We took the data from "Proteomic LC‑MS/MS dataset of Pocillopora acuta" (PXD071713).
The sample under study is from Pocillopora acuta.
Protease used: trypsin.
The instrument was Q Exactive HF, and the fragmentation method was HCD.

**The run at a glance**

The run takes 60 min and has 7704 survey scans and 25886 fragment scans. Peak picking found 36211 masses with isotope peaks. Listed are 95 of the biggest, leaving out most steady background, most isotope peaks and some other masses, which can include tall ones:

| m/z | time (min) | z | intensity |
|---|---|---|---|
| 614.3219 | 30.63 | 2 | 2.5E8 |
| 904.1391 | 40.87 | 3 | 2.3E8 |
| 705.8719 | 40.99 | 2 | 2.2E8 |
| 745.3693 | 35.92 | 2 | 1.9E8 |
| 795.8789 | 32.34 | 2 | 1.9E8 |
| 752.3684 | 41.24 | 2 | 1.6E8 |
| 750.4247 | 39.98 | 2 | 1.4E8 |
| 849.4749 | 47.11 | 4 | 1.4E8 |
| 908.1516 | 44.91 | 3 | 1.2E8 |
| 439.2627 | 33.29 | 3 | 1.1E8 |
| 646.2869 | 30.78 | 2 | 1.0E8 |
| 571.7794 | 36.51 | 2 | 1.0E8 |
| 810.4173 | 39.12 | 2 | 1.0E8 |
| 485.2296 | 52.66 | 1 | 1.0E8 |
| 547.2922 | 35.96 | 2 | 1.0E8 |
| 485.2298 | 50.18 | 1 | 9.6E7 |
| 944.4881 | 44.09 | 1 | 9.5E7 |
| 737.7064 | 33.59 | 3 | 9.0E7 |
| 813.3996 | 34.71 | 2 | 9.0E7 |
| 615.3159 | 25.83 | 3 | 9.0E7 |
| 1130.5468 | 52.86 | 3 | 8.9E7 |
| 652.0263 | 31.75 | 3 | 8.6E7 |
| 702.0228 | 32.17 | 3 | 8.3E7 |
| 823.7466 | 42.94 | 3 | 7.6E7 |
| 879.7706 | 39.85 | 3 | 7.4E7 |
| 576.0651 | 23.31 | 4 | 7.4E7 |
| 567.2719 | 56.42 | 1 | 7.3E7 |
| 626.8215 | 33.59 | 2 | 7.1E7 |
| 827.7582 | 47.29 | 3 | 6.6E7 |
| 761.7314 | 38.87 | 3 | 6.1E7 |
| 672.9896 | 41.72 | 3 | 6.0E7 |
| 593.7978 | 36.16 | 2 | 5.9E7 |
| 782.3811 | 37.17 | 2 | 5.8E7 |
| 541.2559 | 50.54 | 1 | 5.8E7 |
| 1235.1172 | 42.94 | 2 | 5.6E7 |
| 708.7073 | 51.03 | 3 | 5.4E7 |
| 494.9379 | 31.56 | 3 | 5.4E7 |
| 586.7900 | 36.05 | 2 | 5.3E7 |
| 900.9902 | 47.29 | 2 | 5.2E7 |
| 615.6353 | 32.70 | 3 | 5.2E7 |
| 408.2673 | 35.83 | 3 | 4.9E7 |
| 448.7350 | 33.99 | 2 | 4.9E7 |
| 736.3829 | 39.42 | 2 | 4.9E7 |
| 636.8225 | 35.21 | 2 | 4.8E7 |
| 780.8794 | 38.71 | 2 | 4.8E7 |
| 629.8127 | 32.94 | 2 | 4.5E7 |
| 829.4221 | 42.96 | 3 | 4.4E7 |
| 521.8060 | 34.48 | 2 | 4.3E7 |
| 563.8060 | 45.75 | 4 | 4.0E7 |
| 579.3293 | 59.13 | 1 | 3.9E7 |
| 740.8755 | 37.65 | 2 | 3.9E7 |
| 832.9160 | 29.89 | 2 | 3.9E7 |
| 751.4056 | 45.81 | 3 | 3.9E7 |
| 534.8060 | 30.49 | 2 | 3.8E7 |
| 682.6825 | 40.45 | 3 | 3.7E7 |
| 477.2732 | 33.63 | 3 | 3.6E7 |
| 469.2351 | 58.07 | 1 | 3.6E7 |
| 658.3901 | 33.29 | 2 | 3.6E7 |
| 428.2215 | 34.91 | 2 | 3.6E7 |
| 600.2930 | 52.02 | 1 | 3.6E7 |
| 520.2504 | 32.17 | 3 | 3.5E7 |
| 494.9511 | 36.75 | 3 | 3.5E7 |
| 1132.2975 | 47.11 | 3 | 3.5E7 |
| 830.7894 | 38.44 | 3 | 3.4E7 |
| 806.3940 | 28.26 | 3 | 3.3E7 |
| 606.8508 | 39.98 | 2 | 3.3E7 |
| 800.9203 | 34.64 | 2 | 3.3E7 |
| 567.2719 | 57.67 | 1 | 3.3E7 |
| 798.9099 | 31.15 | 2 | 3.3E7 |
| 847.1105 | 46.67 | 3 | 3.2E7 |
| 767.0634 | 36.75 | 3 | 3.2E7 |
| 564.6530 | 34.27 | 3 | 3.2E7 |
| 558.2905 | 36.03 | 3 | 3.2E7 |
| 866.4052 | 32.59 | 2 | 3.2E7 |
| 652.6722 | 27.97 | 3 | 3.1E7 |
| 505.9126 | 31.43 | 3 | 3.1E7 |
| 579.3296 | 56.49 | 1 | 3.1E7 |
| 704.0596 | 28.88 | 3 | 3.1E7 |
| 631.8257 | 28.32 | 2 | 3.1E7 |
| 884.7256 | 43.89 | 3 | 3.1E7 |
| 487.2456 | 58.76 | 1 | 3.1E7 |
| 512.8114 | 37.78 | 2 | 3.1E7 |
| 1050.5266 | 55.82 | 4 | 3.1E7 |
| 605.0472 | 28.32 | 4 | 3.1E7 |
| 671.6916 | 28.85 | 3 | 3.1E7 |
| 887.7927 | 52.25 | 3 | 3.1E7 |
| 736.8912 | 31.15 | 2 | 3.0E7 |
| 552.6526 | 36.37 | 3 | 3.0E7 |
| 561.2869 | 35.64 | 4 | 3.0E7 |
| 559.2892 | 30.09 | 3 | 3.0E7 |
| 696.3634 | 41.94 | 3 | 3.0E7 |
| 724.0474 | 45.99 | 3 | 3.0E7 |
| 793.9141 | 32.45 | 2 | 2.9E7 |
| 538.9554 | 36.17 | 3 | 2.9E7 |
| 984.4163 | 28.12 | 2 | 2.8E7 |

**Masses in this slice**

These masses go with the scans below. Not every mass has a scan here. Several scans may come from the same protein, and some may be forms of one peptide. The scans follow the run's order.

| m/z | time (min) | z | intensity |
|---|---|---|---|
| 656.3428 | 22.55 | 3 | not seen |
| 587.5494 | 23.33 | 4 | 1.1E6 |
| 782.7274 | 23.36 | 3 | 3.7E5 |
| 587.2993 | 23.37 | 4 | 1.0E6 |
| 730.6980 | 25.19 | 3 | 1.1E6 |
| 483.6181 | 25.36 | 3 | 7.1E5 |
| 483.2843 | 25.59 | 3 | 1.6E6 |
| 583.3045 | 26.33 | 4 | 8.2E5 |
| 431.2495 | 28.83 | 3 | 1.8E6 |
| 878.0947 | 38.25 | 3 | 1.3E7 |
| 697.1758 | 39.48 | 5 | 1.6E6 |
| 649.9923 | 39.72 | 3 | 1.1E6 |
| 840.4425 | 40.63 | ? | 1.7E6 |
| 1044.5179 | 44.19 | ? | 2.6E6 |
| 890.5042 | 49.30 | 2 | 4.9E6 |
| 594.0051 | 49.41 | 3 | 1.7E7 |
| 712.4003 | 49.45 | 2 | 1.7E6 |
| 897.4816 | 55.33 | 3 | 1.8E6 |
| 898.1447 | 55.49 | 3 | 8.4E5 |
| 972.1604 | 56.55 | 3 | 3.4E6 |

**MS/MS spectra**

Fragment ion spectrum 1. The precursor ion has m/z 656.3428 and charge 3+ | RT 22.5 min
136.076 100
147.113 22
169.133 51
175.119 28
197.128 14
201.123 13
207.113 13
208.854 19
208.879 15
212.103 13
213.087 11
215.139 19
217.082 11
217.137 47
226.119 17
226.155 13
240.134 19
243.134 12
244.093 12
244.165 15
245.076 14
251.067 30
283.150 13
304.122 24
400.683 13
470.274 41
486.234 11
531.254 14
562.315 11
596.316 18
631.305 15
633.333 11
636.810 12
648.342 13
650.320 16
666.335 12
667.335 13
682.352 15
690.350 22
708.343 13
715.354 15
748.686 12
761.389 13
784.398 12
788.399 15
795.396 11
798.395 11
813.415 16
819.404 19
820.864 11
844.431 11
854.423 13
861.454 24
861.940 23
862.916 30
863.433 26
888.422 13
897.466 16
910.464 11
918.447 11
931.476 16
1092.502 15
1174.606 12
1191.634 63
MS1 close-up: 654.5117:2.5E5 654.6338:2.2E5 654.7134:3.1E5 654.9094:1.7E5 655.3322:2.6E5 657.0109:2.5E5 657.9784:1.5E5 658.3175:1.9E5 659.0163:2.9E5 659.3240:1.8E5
Potential peptides: no confident match

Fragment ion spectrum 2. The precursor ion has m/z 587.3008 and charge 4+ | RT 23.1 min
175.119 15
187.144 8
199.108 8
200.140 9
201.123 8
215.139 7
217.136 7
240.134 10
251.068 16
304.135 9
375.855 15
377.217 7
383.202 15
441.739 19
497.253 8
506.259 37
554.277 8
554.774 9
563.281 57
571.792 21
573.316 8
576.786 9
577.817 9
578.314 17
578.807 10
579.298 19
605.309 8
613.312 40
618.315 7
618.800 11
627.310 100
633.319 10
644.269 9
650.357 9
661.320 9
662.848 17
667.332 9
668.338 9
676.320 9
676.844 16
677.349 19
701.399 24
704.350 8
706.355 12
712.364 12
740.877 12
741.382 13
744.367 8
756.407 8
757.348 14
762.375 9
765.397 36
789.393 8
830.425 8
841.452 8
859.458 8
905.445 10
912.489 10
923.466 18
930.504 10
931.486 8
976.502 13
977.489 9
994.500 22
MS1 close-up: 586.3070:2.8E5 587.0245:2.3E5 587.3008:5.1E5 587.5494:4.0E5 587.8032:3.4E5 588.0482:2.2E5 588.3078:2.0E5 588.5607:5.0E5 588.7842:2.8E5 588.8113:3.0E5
Potential peptides:
* RRGHVFEENQVAGTPM[+15.9949]FQVK, 99%
Peak labels:
b10^2 627.310
b9^2 563.281
b8^2 506.259
y6 765.397
y6-64 701.399
y9 994.500
b7^2 441.739
b11^2 isotope 677.349
y8 923.466
b11^2 676.844
y6^2 383.202
b9^3 375.855
b13^2 isotope 741.382
b13^2 740.877
b12^2 712.364
b10-17^2 618.800
y9-64 930.504
b9-18^2 isotope 554.774
y5 668.338
b9-18^2 554.277
int TP 199.108
b8-18^2 497.253
b6^2 377.217

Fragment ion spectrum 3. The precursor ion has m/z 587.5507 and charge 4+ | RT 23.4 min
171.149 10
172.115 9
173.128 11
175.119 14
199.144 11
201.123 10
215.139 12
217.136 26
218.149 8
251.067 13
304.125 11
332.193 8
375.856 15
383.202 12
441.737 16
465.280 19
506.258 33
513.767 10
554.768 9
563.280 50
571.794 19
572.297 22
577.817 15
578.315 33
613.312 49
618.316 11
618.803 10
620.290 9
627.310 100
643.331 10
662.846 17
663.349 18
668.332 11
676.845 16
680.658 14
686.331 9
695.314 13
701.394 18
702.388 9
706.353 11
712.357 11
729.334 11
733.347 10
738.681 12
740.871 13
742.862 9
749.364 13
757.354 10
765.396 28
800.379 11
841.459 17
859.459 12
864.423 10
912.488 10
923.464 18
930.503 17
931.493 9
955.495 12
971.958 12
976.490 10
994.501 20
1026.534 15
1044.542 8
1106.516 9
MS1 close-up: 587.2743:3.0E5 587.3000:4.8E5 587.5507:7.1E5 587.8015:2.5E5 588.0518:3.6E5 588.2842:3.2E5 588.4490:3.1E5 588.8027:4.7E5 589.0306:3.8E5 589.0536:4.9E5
Potential peptides:
* RRGHVFEENQVAGTPM[+15.9949]FQVK as its M+1 isotope, 90%
Peak labels:
b10^2 627.310
b9^2 563.280
b8^2 506.258
y6 765.396
y9 994.501
y8 923.464
y6-64 701.394
y9-64 930.503
b11^2 676.845
b7^2 441.737
b9^3 375.856
b13^2 740.871
y6^2 383.202
b12^2 712.357
y9-18 976.490
b9-17^2 554.768

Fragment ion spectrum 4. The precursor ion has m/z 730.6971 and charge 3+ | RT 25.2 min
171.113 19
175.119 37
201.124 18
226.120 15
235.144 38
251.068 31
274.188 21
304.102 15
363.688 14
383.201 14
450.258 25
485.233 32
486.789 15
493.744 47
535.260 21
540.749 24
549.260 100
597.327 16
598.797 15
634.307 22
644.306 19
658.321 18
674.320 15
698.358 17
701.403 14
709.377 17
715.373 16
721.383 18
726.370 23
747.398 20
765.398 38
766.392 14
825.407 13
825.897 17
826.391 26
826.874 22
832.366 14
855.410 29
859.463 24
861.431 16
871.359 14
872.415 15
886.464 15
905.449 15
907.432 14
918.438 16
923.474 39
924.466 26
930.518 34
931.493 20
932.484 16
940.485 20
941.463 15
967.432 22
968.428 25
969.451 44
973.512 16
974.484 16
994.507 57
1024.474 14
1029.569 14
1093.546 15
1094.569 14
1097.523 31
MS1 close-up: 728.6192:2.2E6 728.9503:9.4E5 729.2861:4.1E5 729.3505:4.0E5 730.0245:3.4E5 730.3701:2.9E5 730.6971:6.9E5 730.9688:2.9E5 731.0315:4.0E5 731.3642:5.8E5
Against scan 2, this peptide measures about 156.10 Da lighter. Recurring here: scan 2's y6, y6^2, y8 and y9. Moved by the same mass, divided by the ion's charge: scan 2's b7^2 to 363.688 (b6^2 here), b9^2 to 485.233 (b8^2 here), b10^2 to 549.260 (b9^2 here), b11^2 to 598.797 (b10^2 here), b12^2 to 634.307 (b11^2 here).
Potential peptides:
* RGHVFEENQVAGTPM[+15.9949]FQVK, 99%
Peak labels:
b9^2 549.260
y9 994.507
b8 969.451
y8 923.474
y6 765.398
b8^2 485.233
b9 1097.523
b7 855.410
b15-18^2 826.391
b4 450.258
b9-17^2 540.749
b6 726.370
b11^2 634.307
b15-17^2 826.874
int VA 171.113
b5 597.327
y8-18 905.449
b10^2 598.797
a8 941.463
y10-64 1029.569
y6^2 383.201
b6^2 363.688
y6-64 701.403

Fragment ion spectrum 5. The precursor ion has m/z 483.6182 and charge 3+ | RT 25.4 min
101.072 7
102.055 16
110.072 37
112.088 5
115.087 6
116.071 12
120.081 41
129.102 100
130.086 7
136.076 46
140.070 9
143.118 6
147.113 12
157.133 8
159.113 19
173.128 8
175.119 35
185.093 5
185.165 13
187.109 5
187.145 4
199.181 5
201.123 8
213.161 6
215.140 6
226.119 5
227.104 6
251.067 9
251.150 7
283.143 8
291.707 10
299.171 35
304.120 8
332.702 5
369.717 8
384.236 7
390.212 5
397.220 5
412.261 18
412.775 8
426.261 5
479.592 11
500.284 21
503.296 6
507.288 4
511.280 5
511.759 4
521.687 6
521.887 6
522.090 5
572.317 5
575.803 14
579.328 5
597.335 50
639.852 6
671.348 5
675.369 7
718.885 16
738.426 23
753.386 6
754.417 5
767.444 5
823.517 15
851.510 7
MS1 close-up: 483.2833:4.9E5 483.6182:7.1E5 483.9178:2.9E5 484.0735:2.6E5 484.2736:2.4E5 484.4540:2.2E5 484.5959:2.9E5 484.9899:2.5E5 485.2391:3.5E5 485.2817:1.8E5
Potential peptides:
* RKGLPEGIPPLDR as its M+1 isotope, 85%
* none of these, 15%
Peak labels:
y5 597.335
y1 175.119
y5^2 299.171
b7 738.426
y4 500.284
imm E 102.055
a8 823.517
b7^2 369.717
b8 851.510
imm R-17 112.088
y5-18 579.328
y7 767.444
b8^2 426.261

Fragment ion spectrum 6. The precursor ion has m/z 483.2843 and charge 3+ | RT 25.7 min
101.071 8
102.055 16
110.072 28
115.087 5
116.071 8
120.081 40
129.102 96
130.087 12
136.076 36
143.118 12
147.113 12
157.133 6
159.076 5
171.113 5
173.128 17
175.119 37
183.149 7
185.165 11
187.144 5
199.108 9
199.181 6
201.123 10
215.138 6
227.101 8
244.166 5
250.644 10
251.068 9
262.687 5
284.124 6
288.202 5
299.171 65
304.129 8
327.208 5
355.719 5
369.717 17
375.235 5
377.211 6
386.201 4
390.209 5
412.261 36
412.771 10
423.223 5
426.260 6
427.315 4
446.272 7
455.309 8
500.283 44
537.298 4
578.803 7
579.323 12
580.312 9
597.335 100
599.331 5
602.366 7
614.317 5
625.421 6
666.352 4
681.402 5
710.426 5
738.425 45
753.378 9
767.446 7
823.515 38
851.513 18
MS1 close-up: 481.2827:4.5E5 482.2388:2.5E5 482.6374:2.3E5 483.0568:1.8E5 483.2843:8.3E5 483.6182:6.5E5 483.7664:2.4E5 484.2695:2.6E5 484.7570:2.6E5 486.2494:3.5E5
Potential peptides:
* RKGLPEGIPPLDR, 99%
Peak labels:
y5 597.335
y5^2 299.171
b7 738.425
y4 500.283
a8 823.515
y1 175.119
b8 851.513
b7^2 369.717
imm E 102.055
y5-18 579.323
int GL-28 143.118
y4^2 250.644
int PE-28 199.108
y5-17 580.312
int PE 227.101
b4 455.309
y7 767.446
b8^2 426.260
int PEG 284.124
b6 681.402
int GL 171.113
y6 710.426
int PPLD 423.223
a4 427.315
y3-17 386.201

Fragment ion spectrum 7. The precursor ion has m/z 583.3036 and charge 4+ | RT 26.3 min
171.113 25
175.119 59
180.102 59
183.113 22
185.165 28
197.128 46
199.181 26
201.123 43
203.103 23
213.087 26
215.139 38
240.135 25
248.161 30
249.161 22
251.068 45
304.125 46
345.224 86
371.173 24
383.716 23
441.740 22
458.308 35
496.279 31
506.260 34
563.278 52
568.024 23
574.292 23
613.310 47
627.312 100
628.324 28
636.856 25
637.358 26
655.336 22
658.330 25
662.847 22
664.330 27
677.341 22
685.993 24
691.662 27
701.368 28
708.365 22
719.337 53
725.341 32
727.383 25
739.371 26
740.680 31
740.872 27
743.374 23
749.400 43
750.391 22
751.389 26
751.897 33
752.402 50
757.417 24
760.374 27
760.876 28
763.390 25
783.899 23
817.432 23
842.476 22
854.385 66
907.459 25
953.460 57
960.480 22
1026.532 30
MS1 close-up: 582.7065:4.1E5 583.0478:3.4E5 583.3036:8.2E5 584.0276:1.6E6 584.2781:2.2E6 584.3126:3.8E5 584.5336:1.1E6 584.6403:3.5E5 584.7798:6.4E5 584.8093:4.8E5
Relative to scan 2, this peptide measures about 15.99 Da lighter. Shared peaks include that scan's b7^2, b8^2, b9^2, b10^2 and b13^2. Shifted by that mass: scan 2's y6 to 749.400, y8 to 907.459.
Potential peptides:
* RRGHVFEENQVAGTPMFQVK, 90%
Peak labels:
b10^2 627.312
b9^2 563.278
y6 749.400
b8^2 506.260
b13^2 740.872
y8 907.459
y9-18 960.480
b7^2 441.740

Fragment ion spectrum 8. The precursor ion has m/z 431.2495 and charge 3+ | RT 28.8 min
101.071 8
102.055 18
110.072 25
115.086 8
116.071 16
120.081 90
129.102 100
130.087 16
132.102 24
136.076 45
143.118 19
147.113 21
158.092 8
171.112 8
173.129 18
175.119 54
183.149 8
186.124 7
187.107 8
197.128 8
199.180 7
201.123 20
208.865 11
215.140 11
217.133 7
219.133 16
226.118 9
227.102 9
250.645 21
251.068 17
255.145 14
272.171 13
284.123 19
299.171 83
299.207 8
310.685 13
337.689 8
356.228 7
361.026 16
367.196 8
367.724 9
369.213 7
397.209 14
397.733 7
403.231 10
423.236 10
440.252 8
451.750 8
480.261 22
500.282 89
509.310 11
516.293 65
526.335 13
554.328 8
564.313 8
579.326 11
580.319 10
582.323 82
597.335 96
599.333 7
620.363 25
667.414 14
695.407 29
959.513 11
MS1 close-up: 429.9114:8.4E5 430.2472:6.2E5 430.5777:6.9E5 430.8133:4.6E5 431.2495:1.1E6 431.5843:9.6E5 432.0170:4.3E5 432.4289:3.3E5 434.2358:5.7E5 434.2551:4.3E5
Compared with scan 6, the neutral mass is about 156.10 Da lighter. The peaks in common include that scan's y1, y4, y4^2, y5 and y5^2. Shifted by that mass: scan 6's b4 to 299.207 (b3 here), b7 to 582.323 (b6 here), b8 to 695.407 (b7 here).
Potential peptides:
* KGLPEGIPPLDR, 99%
Peak labels:
y5 597.335
y4 500.282
y5^2 299.171
b6 582.323
y1 175.119
b7 695.407
y4^2 250.645
int PEG 284.123
imm E 102.055
int GLPE 397.209
a7 667.414
y5-18 579.326
y3 403.231
b3 299.207
a6 554.328
b6-18 564.313
y1-17 158.092
b2 186.124

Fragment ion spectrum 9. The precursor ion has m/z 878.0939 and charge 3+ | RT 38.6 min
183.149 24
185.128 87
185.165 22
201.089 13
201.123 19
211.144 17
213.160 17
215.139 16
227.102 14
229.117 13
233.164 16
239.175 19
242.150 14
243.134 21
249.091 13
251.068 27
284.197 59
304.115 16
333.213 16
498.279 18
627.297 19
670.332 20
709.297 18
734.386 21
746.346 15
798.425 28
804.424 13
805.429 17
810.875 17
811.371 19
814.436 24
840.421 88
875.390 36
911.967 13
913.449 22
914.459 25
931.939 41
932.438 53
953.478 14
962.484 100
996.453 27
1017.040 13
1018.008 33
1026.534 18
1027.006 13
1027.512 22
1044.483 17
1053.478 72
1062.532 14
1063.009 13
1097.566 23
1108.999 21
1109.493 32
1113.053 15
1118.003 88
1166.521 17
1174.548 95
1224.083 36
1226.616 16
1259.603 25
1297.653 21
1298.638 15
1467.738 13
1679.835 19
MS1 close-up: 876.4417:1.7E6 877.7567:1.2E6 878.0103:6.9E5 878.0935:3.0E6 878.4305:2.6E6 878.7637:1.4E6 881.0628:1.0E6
Potential peptides:
* LFM[+15.9949]TAEPFPDGLAEAIDKGDVHSR, 99%
Peak labels:
y18^2 962.484
y16^2 840.421
y19-18^2 1018.008
y7 798.425
y8 isotope 914.459
y10 1097.566
y19^2 isotope 1027.512
y8 913.449
y12 1297.653
y14^2 734.386
y6 670.332
y16 1679.835
y9 1026.534
y4 498.279
y11 1226.616
a2 233.164
y21^2 1113.053
y18-18^2 953.478
y20^2 1062.532
int GLA 242.150
y19^2 1027.006
y14 1467.738

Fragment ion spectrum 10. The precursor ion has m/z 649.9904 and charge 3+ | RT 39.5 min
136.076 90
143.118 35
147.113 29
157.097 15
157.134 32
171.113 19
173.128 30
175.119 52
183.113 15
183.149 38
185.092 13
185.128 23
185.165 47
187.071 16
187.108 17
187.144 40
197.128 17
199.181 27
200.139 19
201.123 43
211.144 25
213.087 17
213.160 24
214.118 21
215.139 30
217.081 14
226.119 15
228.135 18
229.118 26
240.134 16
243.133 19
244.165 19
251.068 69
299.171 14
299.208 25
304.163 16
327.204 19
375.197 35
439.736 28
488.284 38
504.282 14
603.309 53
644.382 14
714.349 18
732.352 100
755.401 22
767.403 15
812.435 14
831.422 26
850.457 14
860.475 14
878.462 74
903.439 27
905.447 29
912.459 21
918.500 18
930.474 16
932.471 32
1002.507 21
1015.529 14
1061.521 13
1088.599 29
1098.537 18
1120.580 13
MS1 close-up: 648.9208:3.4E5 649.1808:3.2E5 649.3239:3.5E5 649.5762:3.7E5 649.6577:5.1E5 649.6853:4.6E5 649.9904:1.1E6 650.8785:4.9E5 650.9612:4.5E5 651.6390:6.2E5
Potential peptides:
* GVGIISEETETVEDIAER as its M+1 isotope, 99%
Peak labels:
y6 732.352
y5 603.309
y1 175.119
y4 488.284
y3 375.197
y8 932.471
y7 831.422
a4 299.208
b3 214.118
b4 327.204
y6-18 714.349
b11-18 1098.537
y2 304.163
b2 157.097
b8-18 767.403
y9 1061.521

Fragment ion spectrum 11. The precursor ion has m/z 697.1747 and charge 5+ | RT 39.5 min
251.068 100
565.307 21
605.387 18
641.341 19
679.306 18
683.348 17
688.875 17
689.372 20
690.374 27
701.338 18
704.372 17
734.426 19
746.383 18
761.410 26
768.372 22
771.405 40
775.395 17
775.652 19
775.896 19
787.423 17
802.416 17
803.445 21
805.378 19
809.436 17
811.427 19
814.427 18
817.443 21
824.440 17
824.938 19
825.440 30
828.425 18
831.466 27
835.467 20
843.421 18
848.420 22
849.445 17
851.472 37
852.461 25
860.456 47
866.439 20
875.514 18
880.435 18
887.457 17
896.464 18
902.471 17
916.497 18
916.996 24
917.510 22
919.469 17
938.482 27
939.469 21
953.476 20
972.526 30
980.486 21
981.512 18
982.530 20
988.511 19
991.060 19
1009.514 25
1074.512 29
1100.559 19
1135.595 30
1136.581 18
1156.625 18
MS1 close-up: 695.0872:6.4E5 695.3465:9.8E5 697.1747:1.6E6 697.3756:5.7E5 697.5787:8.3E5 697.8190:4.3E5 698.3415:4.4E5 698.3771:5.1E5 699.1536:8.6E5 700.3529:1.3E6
Potential peptides:
* AIVVHGGQLKDVSSEQLDDILKYHTEIVFAR as its M+1 isotope, 85%
* none of these, 15%
Peak labels:
y14^2 860.456
b16^2 isotope 825.440
y8 972.526
y9 1135.595
y15^2 916.996
y7-18 817.443
y7 835.467
y11^2 isotope 689.372
b16^2 824.938
y6 734.426
y5 605.387
b9 875.514
b25^3 916.497
y11^2 688.875

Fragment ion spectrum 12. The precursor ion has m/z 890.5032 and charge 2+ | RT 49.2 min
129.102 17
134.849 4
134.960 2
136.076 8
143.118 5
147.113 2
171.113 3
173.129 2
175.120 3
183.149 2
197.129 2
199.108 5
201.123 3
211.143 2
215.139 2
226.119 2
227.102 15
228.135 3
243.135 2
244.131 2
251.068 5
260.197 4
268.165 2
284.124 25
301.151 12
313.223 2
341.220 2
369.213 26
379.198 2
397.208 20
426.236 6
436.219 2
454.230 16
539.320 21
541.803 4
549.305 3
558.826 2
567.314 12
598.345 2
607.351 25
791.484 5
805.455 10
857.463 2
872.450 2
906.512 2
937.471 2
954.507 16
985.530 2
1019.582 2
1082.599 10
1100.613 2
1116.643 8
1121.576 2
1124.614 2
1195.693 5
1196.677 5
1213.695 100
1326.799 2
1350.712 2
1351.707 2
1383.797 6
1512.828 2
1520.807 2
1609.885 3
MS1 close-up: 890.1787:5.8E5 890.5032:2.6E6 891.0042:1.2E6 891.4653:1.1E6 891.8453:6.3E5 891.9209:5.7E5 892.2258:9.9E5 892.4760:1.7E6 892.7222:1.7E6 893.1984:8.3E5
Potential peptides:
* GLPEGIPPLDRFLDKL, 99%
Peak labels:
y10 1213.695
a4 369.213
y10^2 607.351
int PEG 284.124
a6 539.320
b4 397.208
b5 454.230
int PE 227.102
b6 567.314
y14^2 805.455
y9 1116.643
y12 1383.797
a5 426.236
y6 791.484
y10-18 1195.693
a2 143.118
int PE-28 199.108
y10-17 1196.677
y2 260.197
b2 171.113
b6-18 549.305
y14 1609.885
y9^2 558.826
b3 268.165
int LP-28 183.149
y13 1512.828
y11 1326.799
y8 1019.582
b14 1520.807
int DK 244.131
b5-18 436.219
y7 906.512
int LP 211.143
y10-18^2 598.345
b4-18 379.198

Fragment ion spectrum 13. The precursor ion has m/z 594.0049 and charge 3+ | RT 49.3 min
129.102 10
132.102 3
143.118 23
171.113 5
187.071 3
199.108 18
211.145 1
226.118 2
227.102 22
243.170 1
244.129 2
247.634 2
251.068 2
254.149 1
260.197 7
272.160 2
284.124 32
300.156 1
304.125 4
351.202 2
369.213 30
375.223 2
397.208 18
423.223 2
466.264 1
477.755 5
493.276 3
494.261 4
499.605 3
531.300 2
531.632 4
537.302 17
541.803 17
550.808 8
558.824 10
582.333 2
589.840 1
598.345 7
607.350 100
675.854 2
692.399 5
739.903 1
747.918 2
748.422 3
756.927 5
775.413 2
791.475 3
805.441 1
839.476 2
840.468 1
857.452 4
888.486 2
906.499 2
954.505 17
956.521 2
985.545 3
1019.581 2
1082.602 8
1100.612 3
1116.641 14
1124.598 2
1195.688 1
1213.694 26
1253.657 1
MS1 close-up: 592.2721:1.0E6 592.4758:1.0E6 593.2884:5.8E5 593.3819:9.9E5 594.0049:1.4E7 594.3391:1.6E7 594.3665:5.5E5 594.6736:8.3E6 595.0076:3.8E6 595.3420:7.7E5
The same neutral mass as scan 12, at another charge and at about the same time. The peaks in common include scan 12's y6, y7, y8, y9, y9^2, y10, y10^2 and y14^2.
Potential peptides:
* GLPEGIPPLDRFLDKL, 99%
Peak labels:
y10^2 607.350
int PEG 284.124
a4 369.213
y10 1213.694
a2 143.118
int PE 227.102
int PE-28 199.108
b4 397.208
y14^3 537.302
y9 1116.641
y9^2 558.824
y10-18^2 598.345
y2 260.197
y13^2 756.927
b2 171.113
y12^2 692.399
int PEGIP 494.261
y6 791.475
y1 132.102
int EG 187.071
y13-18^2 isotope 748.422
y8 1019.581
int PPLD 423.223
y3 375.223
y13-18^2 747.918
int DK 244.129
y7-18 888.486
y7 906.499
int EGI 300.156
y10-18 1195.688
y14^2 805.441
int LP 211.145
y2-17 243.170

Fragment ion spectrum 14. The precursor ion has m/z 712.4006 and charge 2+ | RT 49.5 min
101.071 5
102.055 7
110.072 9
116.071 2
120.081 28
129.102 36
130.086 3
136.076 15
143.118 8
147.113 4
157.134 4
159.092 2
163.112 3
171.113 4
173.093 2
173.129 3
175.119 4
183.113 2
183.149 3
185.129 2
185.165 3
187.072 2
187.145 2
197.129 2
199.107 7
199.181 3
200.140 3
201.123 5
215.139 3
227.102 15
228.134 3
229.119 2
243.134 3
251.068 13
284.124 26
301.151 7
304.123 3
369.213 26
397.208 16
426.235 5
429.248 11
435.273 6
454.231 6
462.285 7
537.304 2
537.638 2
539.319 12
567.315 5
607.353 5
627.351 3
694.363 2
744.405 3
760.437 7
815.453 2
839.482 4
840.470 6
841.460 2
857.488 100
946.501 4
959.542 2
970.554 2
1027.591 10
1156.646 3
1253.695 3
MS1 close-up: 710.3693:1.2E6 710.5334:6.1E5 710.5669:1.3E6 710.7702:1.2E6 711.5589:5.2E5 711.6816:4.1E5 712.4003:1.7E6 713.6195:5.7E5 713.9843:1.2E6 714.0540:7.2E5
Compared with scan 12, the neutral mass is about 356.21 Da lighter. The peaks in common include scan 12's b2, b4, b5 and b6. Shifted by that mass, divided by the ion's charge: scan 12's y6 to 435.273 (y3 here), y9 to 760.437 (y6 here), y10 to 857.488 (y7 here), y10^2 to 429.248 (y7^2 here), y12 to 1027.591 (y9 here).
Potential peptides:
* GLPEGIPPLDRFL, 99%
Peak labels:
y7 857.488
imm F 120.081
a4 369.213
int PEG 284.124
b4 397.208
int PE 227.102
a6 539.319
y7^2 429.248
y9 1027.591
a2 143.118
int PE-28 199.107
imm E 102.055
y6 760.437
b5 454.231
y7-17 840.470
y3 435.273
b6 567.315
int LD-28 201.123
a5 426.235
b2 171.113
y7-18 839.482
y10 1156.646
y11 1253.695
y11^2 627.351
int EG 187.072
int LD 229.119

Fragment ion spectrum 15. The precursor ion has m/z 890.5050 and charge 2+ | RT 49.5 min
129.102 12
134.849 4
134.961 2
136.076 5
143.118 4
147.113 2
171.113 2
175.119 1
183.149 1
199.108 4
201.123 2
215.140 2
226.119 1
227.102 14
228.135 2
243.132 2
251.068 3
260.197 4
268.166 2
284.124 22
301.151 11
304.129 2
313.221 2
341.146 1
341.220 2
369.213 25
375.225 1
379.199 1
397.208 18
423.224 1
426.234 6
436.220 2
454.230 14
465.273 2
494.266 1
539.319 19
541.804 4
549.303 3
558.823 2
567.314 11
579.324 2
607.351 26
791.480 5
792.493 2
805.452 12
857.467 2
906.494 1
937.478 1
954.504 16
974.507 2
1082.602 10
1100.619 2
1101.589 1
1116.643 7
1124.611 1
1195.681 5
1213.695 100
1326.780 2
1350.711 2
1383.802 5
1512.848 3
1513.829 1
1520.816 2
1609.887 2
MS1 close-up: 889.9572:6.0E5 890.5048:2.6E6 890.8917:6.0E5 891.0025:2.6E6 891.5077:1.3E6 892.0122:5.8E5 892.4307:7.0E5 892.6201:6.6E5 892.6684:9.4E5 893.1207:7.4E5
Same neutral mass as scan 13, in a different charge state and at about the same time. Shared peaks include scan 13's y2, y3, y6, y9, y9^2, y10, y10^2 and y14^2.
Potential peptides:
* GLPEGIPPLDRFLDKL, 99%
Peak labels:
y10 1213.695
y10^2 607.351
a4 369.213
int PEG 284.124
a6 539.319
b4 397.208
int PE 227.102
b5 454.230
y14^2 805.452
b6 567.314
y9 1116.643
a5 426.234
y6 791.480
y12 1383.802
y10-18 1195.681
int PE-28 199.108
y2 260.197
a2 143.118
b6-18 549.303
y13 1512.848
y14 1609.887
y9^2 558.823
b14 1520.816
b2 171.113
y11 1326.780
b5-18 436.220
b3 268.166
int PPLDR 579.324
b4-18 379.199
y3 375.225
int PPLD 423.224

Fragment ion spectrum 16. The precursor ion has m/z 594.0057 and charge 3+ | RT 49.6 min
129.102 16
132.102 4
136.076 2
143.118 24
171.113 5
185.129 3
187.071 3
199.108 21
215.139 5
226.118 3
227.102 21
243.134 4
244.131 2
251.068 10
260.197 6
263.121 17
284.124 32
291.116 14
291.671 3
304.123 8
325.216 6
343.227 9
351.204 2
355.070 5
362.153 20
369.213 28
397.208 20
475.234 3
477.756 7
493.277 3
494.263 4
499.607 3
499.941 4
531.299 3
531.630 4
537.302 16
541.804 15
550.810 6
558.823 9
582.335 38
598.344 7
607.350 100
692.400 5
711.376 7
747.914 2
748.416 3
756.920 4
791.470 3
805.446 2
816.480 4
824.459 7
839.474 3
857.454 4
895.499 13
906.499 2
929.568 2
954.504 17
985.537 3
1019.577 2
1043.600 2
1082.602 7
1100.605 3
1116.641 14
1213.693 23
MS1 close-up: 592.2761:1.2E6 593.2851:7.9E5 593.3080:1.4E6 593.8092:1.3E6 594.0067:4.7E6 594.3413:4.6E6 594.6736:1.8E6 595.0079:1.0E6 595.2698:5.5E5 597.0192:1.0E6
Same neutral mass as scan 15, in a different charge state and at about the same time. Shared peaks include that scan's b4, y2, y6, y9, y9^2, y10, y10^2 and y14^2.
Potential peptides:
* GLPEGIPPLDRFLDKL, 99%
Peak labels:
y10^2 607.350
int PEG 284.124
a4 369.213
a2 143.118
y10 1213.693
b4 397.208
y14^3 537.302
y9 1116.641
y9^2 558.823
y10-18^2 598.344
y2 260.197
y12^2 692.400
b2 171.113
y13^2 756.920
int PEGIP 494.263
y1 132.102
y6 791.470
y13-17^2 748.416
y7 906.499
y13-18^2 747.914
y8 1019.577
y14^2 805.446

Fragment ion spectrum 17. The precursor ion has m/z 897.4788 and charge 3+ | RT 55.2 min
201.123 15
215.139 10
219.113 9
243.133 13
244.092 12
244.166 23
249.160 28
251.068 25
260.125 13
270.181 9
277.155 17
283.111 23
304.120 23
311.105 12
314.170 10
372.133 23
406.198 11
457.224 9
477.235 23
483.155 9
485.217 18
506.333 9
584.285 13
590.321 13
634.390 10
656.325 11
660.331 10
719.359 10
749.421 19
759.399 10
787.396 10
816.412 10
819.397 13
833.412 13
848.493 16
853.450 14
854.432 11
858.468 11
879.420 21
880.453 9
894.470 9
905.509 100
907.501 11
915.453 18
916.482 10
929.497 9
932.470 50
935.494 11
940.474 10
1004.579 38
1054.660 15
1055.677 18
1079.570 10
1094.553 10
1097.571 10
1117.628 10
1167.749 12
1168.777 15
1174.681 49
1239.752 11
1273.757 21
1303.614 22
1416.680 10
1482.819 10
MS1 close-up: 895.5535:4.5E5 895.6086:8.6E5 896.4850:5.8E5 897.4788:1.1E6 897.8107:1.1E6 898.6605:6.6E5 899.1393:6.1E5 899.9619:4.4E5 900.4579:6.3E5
Potential peptides:
* YIEAIENVPCGNIVGLVGVDQFLVK as its M+1 isotope, 85%
* none of these, 15%
Peak labels:
y8 905.509
b8 932.470
y11 1174.681
y9 1004.579
a2 249.160
b4 477.235
int PCGN 372.133
b12 1303.614
y12 1273.757
y6 749.421
b8-17 915.453
int PCGNI 485.217
b2 277.155
y7 848.493
b5 590.321
int PCGNIV 584.285
int IE 243.133
b7 833.412
int EN 244.092
b3 406.198
int IE-28 215.139
y5 634.390
int IEA 314.170
b13 1416.680
b6 719.359
int IVG 270.181
y4 506.333

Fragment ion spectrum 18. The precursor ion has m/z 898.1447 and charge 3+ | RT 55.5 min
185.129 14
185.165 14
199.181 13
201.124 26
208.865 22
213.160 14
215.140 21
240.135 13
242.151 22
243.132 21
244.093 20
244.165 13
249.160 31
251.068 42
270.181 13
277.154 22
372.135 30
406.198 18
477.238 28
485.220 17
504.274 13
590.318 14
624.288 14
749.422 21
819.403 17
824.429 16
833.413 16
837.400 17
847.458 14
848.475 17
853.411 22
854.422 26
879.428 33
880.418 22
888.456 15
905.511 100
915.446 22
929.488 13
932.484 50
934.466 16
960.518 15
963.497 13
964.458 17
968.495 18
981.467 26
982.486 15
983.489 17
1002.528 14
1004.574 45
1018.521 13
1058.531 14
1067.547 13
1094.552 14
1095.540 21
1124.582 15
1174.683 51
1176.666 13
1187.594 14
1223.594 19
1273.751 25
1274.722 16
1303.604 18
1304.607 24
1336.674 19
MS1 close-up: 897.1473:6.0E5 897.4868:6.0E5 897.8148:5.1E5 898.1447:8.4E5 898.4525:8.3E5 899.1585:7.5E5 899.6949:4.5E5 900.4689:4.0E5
Potential peptides:
* YIEAIENVPCGN[+0.9840]IVGLVGVDQFLVK as its M+2 isotope, 50%
* YIEAIENVPCGNIVGLVGVDQFLVK as its M+3 isotope, 40%
Peak labels for the first candidate:
y8 905.511
y11 1174.683
b8 932.484
y9 1004.574
a2 249.160
b4 477.238
y12 1273.751
b12 1304.607
b2 277.154
b8-17 915.446
y6 749.422
b3 406.198
y7 848.475
b7 833.413
b5 590.318
int IVG 270.181

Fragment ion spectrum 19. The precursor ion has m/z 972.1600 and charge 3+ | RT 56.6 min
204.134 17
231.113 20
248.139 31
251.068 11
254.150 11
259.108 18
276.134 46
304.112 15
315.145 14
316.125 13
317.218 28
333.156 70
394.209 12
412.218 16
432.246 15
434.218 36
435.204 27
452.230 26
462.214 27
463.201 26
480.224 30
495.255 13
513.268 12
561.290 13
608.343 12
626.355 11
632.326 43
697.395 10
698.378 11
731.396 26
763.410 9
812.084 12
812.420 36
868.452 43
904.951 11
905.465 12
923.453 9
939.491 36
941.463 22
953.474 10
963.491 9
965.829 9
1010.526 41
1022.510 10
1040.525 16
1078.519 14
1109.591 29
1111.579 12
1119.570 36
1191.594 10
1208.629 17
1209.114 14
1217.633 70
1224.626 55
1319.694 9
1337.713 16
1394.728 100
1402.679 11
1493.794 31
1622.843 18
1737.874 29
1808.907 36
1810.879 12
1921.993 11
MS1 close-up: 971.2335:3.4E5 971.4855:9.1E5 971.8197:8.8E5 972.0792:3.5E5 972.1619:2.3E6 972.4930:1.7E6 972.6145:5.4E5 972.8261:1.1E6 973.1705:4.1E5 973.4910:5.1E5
Potential peptides: unknown
Some peaks fit a peptide that may have been co-isolated: QFGFPVGSATLADEVGIDVAAHVAEDLGK (3+), giving y2 204.134, b2 276.134, y3 317.218, b3 333.156, y4 432.246, b4 480.224, y5 561.290, y6 632.326, y7 731.396, y8 868.452, y9 939.491, y10 1010.526, y11 1109.591, y12 1224.626, y13 1337.713, y14 1394.728, y15 1493.794, y16 1622.843, y17 1737.874, y18 1808.907, y19 1921.993

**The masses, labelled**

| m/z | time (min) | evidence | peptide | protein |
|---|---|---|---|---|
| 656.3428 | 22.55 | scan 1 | unknown | - |
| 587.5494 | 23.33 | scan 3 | RRGHVFEENQVAGTPM[+15.9949]FQVK as its M+1 isotope | Tr-type G domain-containing protein (A0A3M6TZW6) |
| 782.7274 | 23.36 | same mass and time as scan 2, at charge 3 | RRGHVFEENQVAGTPM[+15.9949]FQVK | Tr-type G domain-containing protein (A0A3M6TZW6) |
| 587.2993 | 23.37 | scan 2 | RRGHVFEENQVAGTPM[+15.9949]FQVK | Tr-type G domain-containing protein (A0A3M6TZW6) |
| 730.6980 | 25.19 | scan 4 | RGHVFEENQVAGTPM[+15.9949]FQVK | Tr-type G domain-containing protein (A0A3M6TZW6) |
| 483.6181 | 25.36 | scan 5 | RKGLPEGIPPLDR as its M+1 isotope | Tr-type G domain-containing protein (A0A3M6TZW6) |
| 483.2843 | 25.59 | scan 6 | RKGLPEGIPPLDR | Tr-type G domain-containing protein (A0A3M6TZW6) |
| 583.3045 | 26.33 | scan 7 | RRGHVFEENQVAGTPMFQVK | Tr-type G domain-containing protein (A0A3M6TZW6) |
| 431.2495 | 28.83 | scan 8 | KGLPEGIPPLDR | Tr-type G domain-containing protein (A0A3M6TZW6) |
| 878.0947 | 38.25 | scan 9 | LFM[+15.9949]TAEPFPDGLAEAIDKGDVHSR | Tr-type G domain-containing protein (A0A3M6TZW6) |
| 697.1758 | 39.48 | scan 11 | AIVVHGGQLKDVSSEQLDDILKYHTEIVFAR as its M+1 isotope | Cation-transporting P-type ATPase N-terminal domain-containing protein (A0A3M6TVM5) |
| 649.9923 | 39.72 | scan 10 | GVGIISEETETVEDIAER as its M+1 isotope | Cation-transporting P-type ATPase N-terminal domain-containing protein (A0A3M6TVM5) |
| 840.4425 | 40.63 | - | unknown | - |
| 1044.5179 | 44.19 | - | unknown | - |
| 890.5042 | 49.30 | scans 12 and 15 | GLPEGIPPLDRFLDKL | Tr-type G domain-containing protein (A0A3M6TZW6) |
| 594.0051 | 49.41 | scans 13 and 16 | GLPEGIPPLDRFLDKL | Tr-type G domain-containing protein (A0A3M6TZW6) |
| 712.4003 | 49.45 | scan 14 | GLPEGIPPLDRFL | Tr-type G domain-containing protein (A0A3M6TZW6) |
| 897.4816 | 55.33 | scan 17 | YIEAIENVPCGNIVGLVGVDQFLVK as its M+1 isotope | Tr-type G domain-containing protein (A0A3M6TZW6) |
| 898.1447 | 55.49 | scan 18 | YIEAIENVPCGN[+0.9840]IVGLVGVDQFLVK as its M+2 isotope (uncertain) | Tr-type G domain-containing protein (A0A3M6TZW6) |
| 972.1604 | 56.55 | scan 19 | unknown | - |

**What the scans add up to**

- Scans 2, 3, 4, 5, 6, 7, 8, 9, 12, 13, 14, 15, 16, 17 and 18: 8 peptides of Tr-type G domain-containing protein (pdam_00007646, A0A3M6TZW6, Pocillopora damicornis). These scans cover residues 440-464, 585-608, 749-768 and 825-842 of its 842 residues.
- Scans 10 and 11: 2 peptides of Cation-transporting P-type ATPase N-terminal domain-containing protein (pdam_00019733, A0A3M6TVM5, Pocillopora damicornis). These scans cover residues 576-593 and 608-638 of its 913 residues.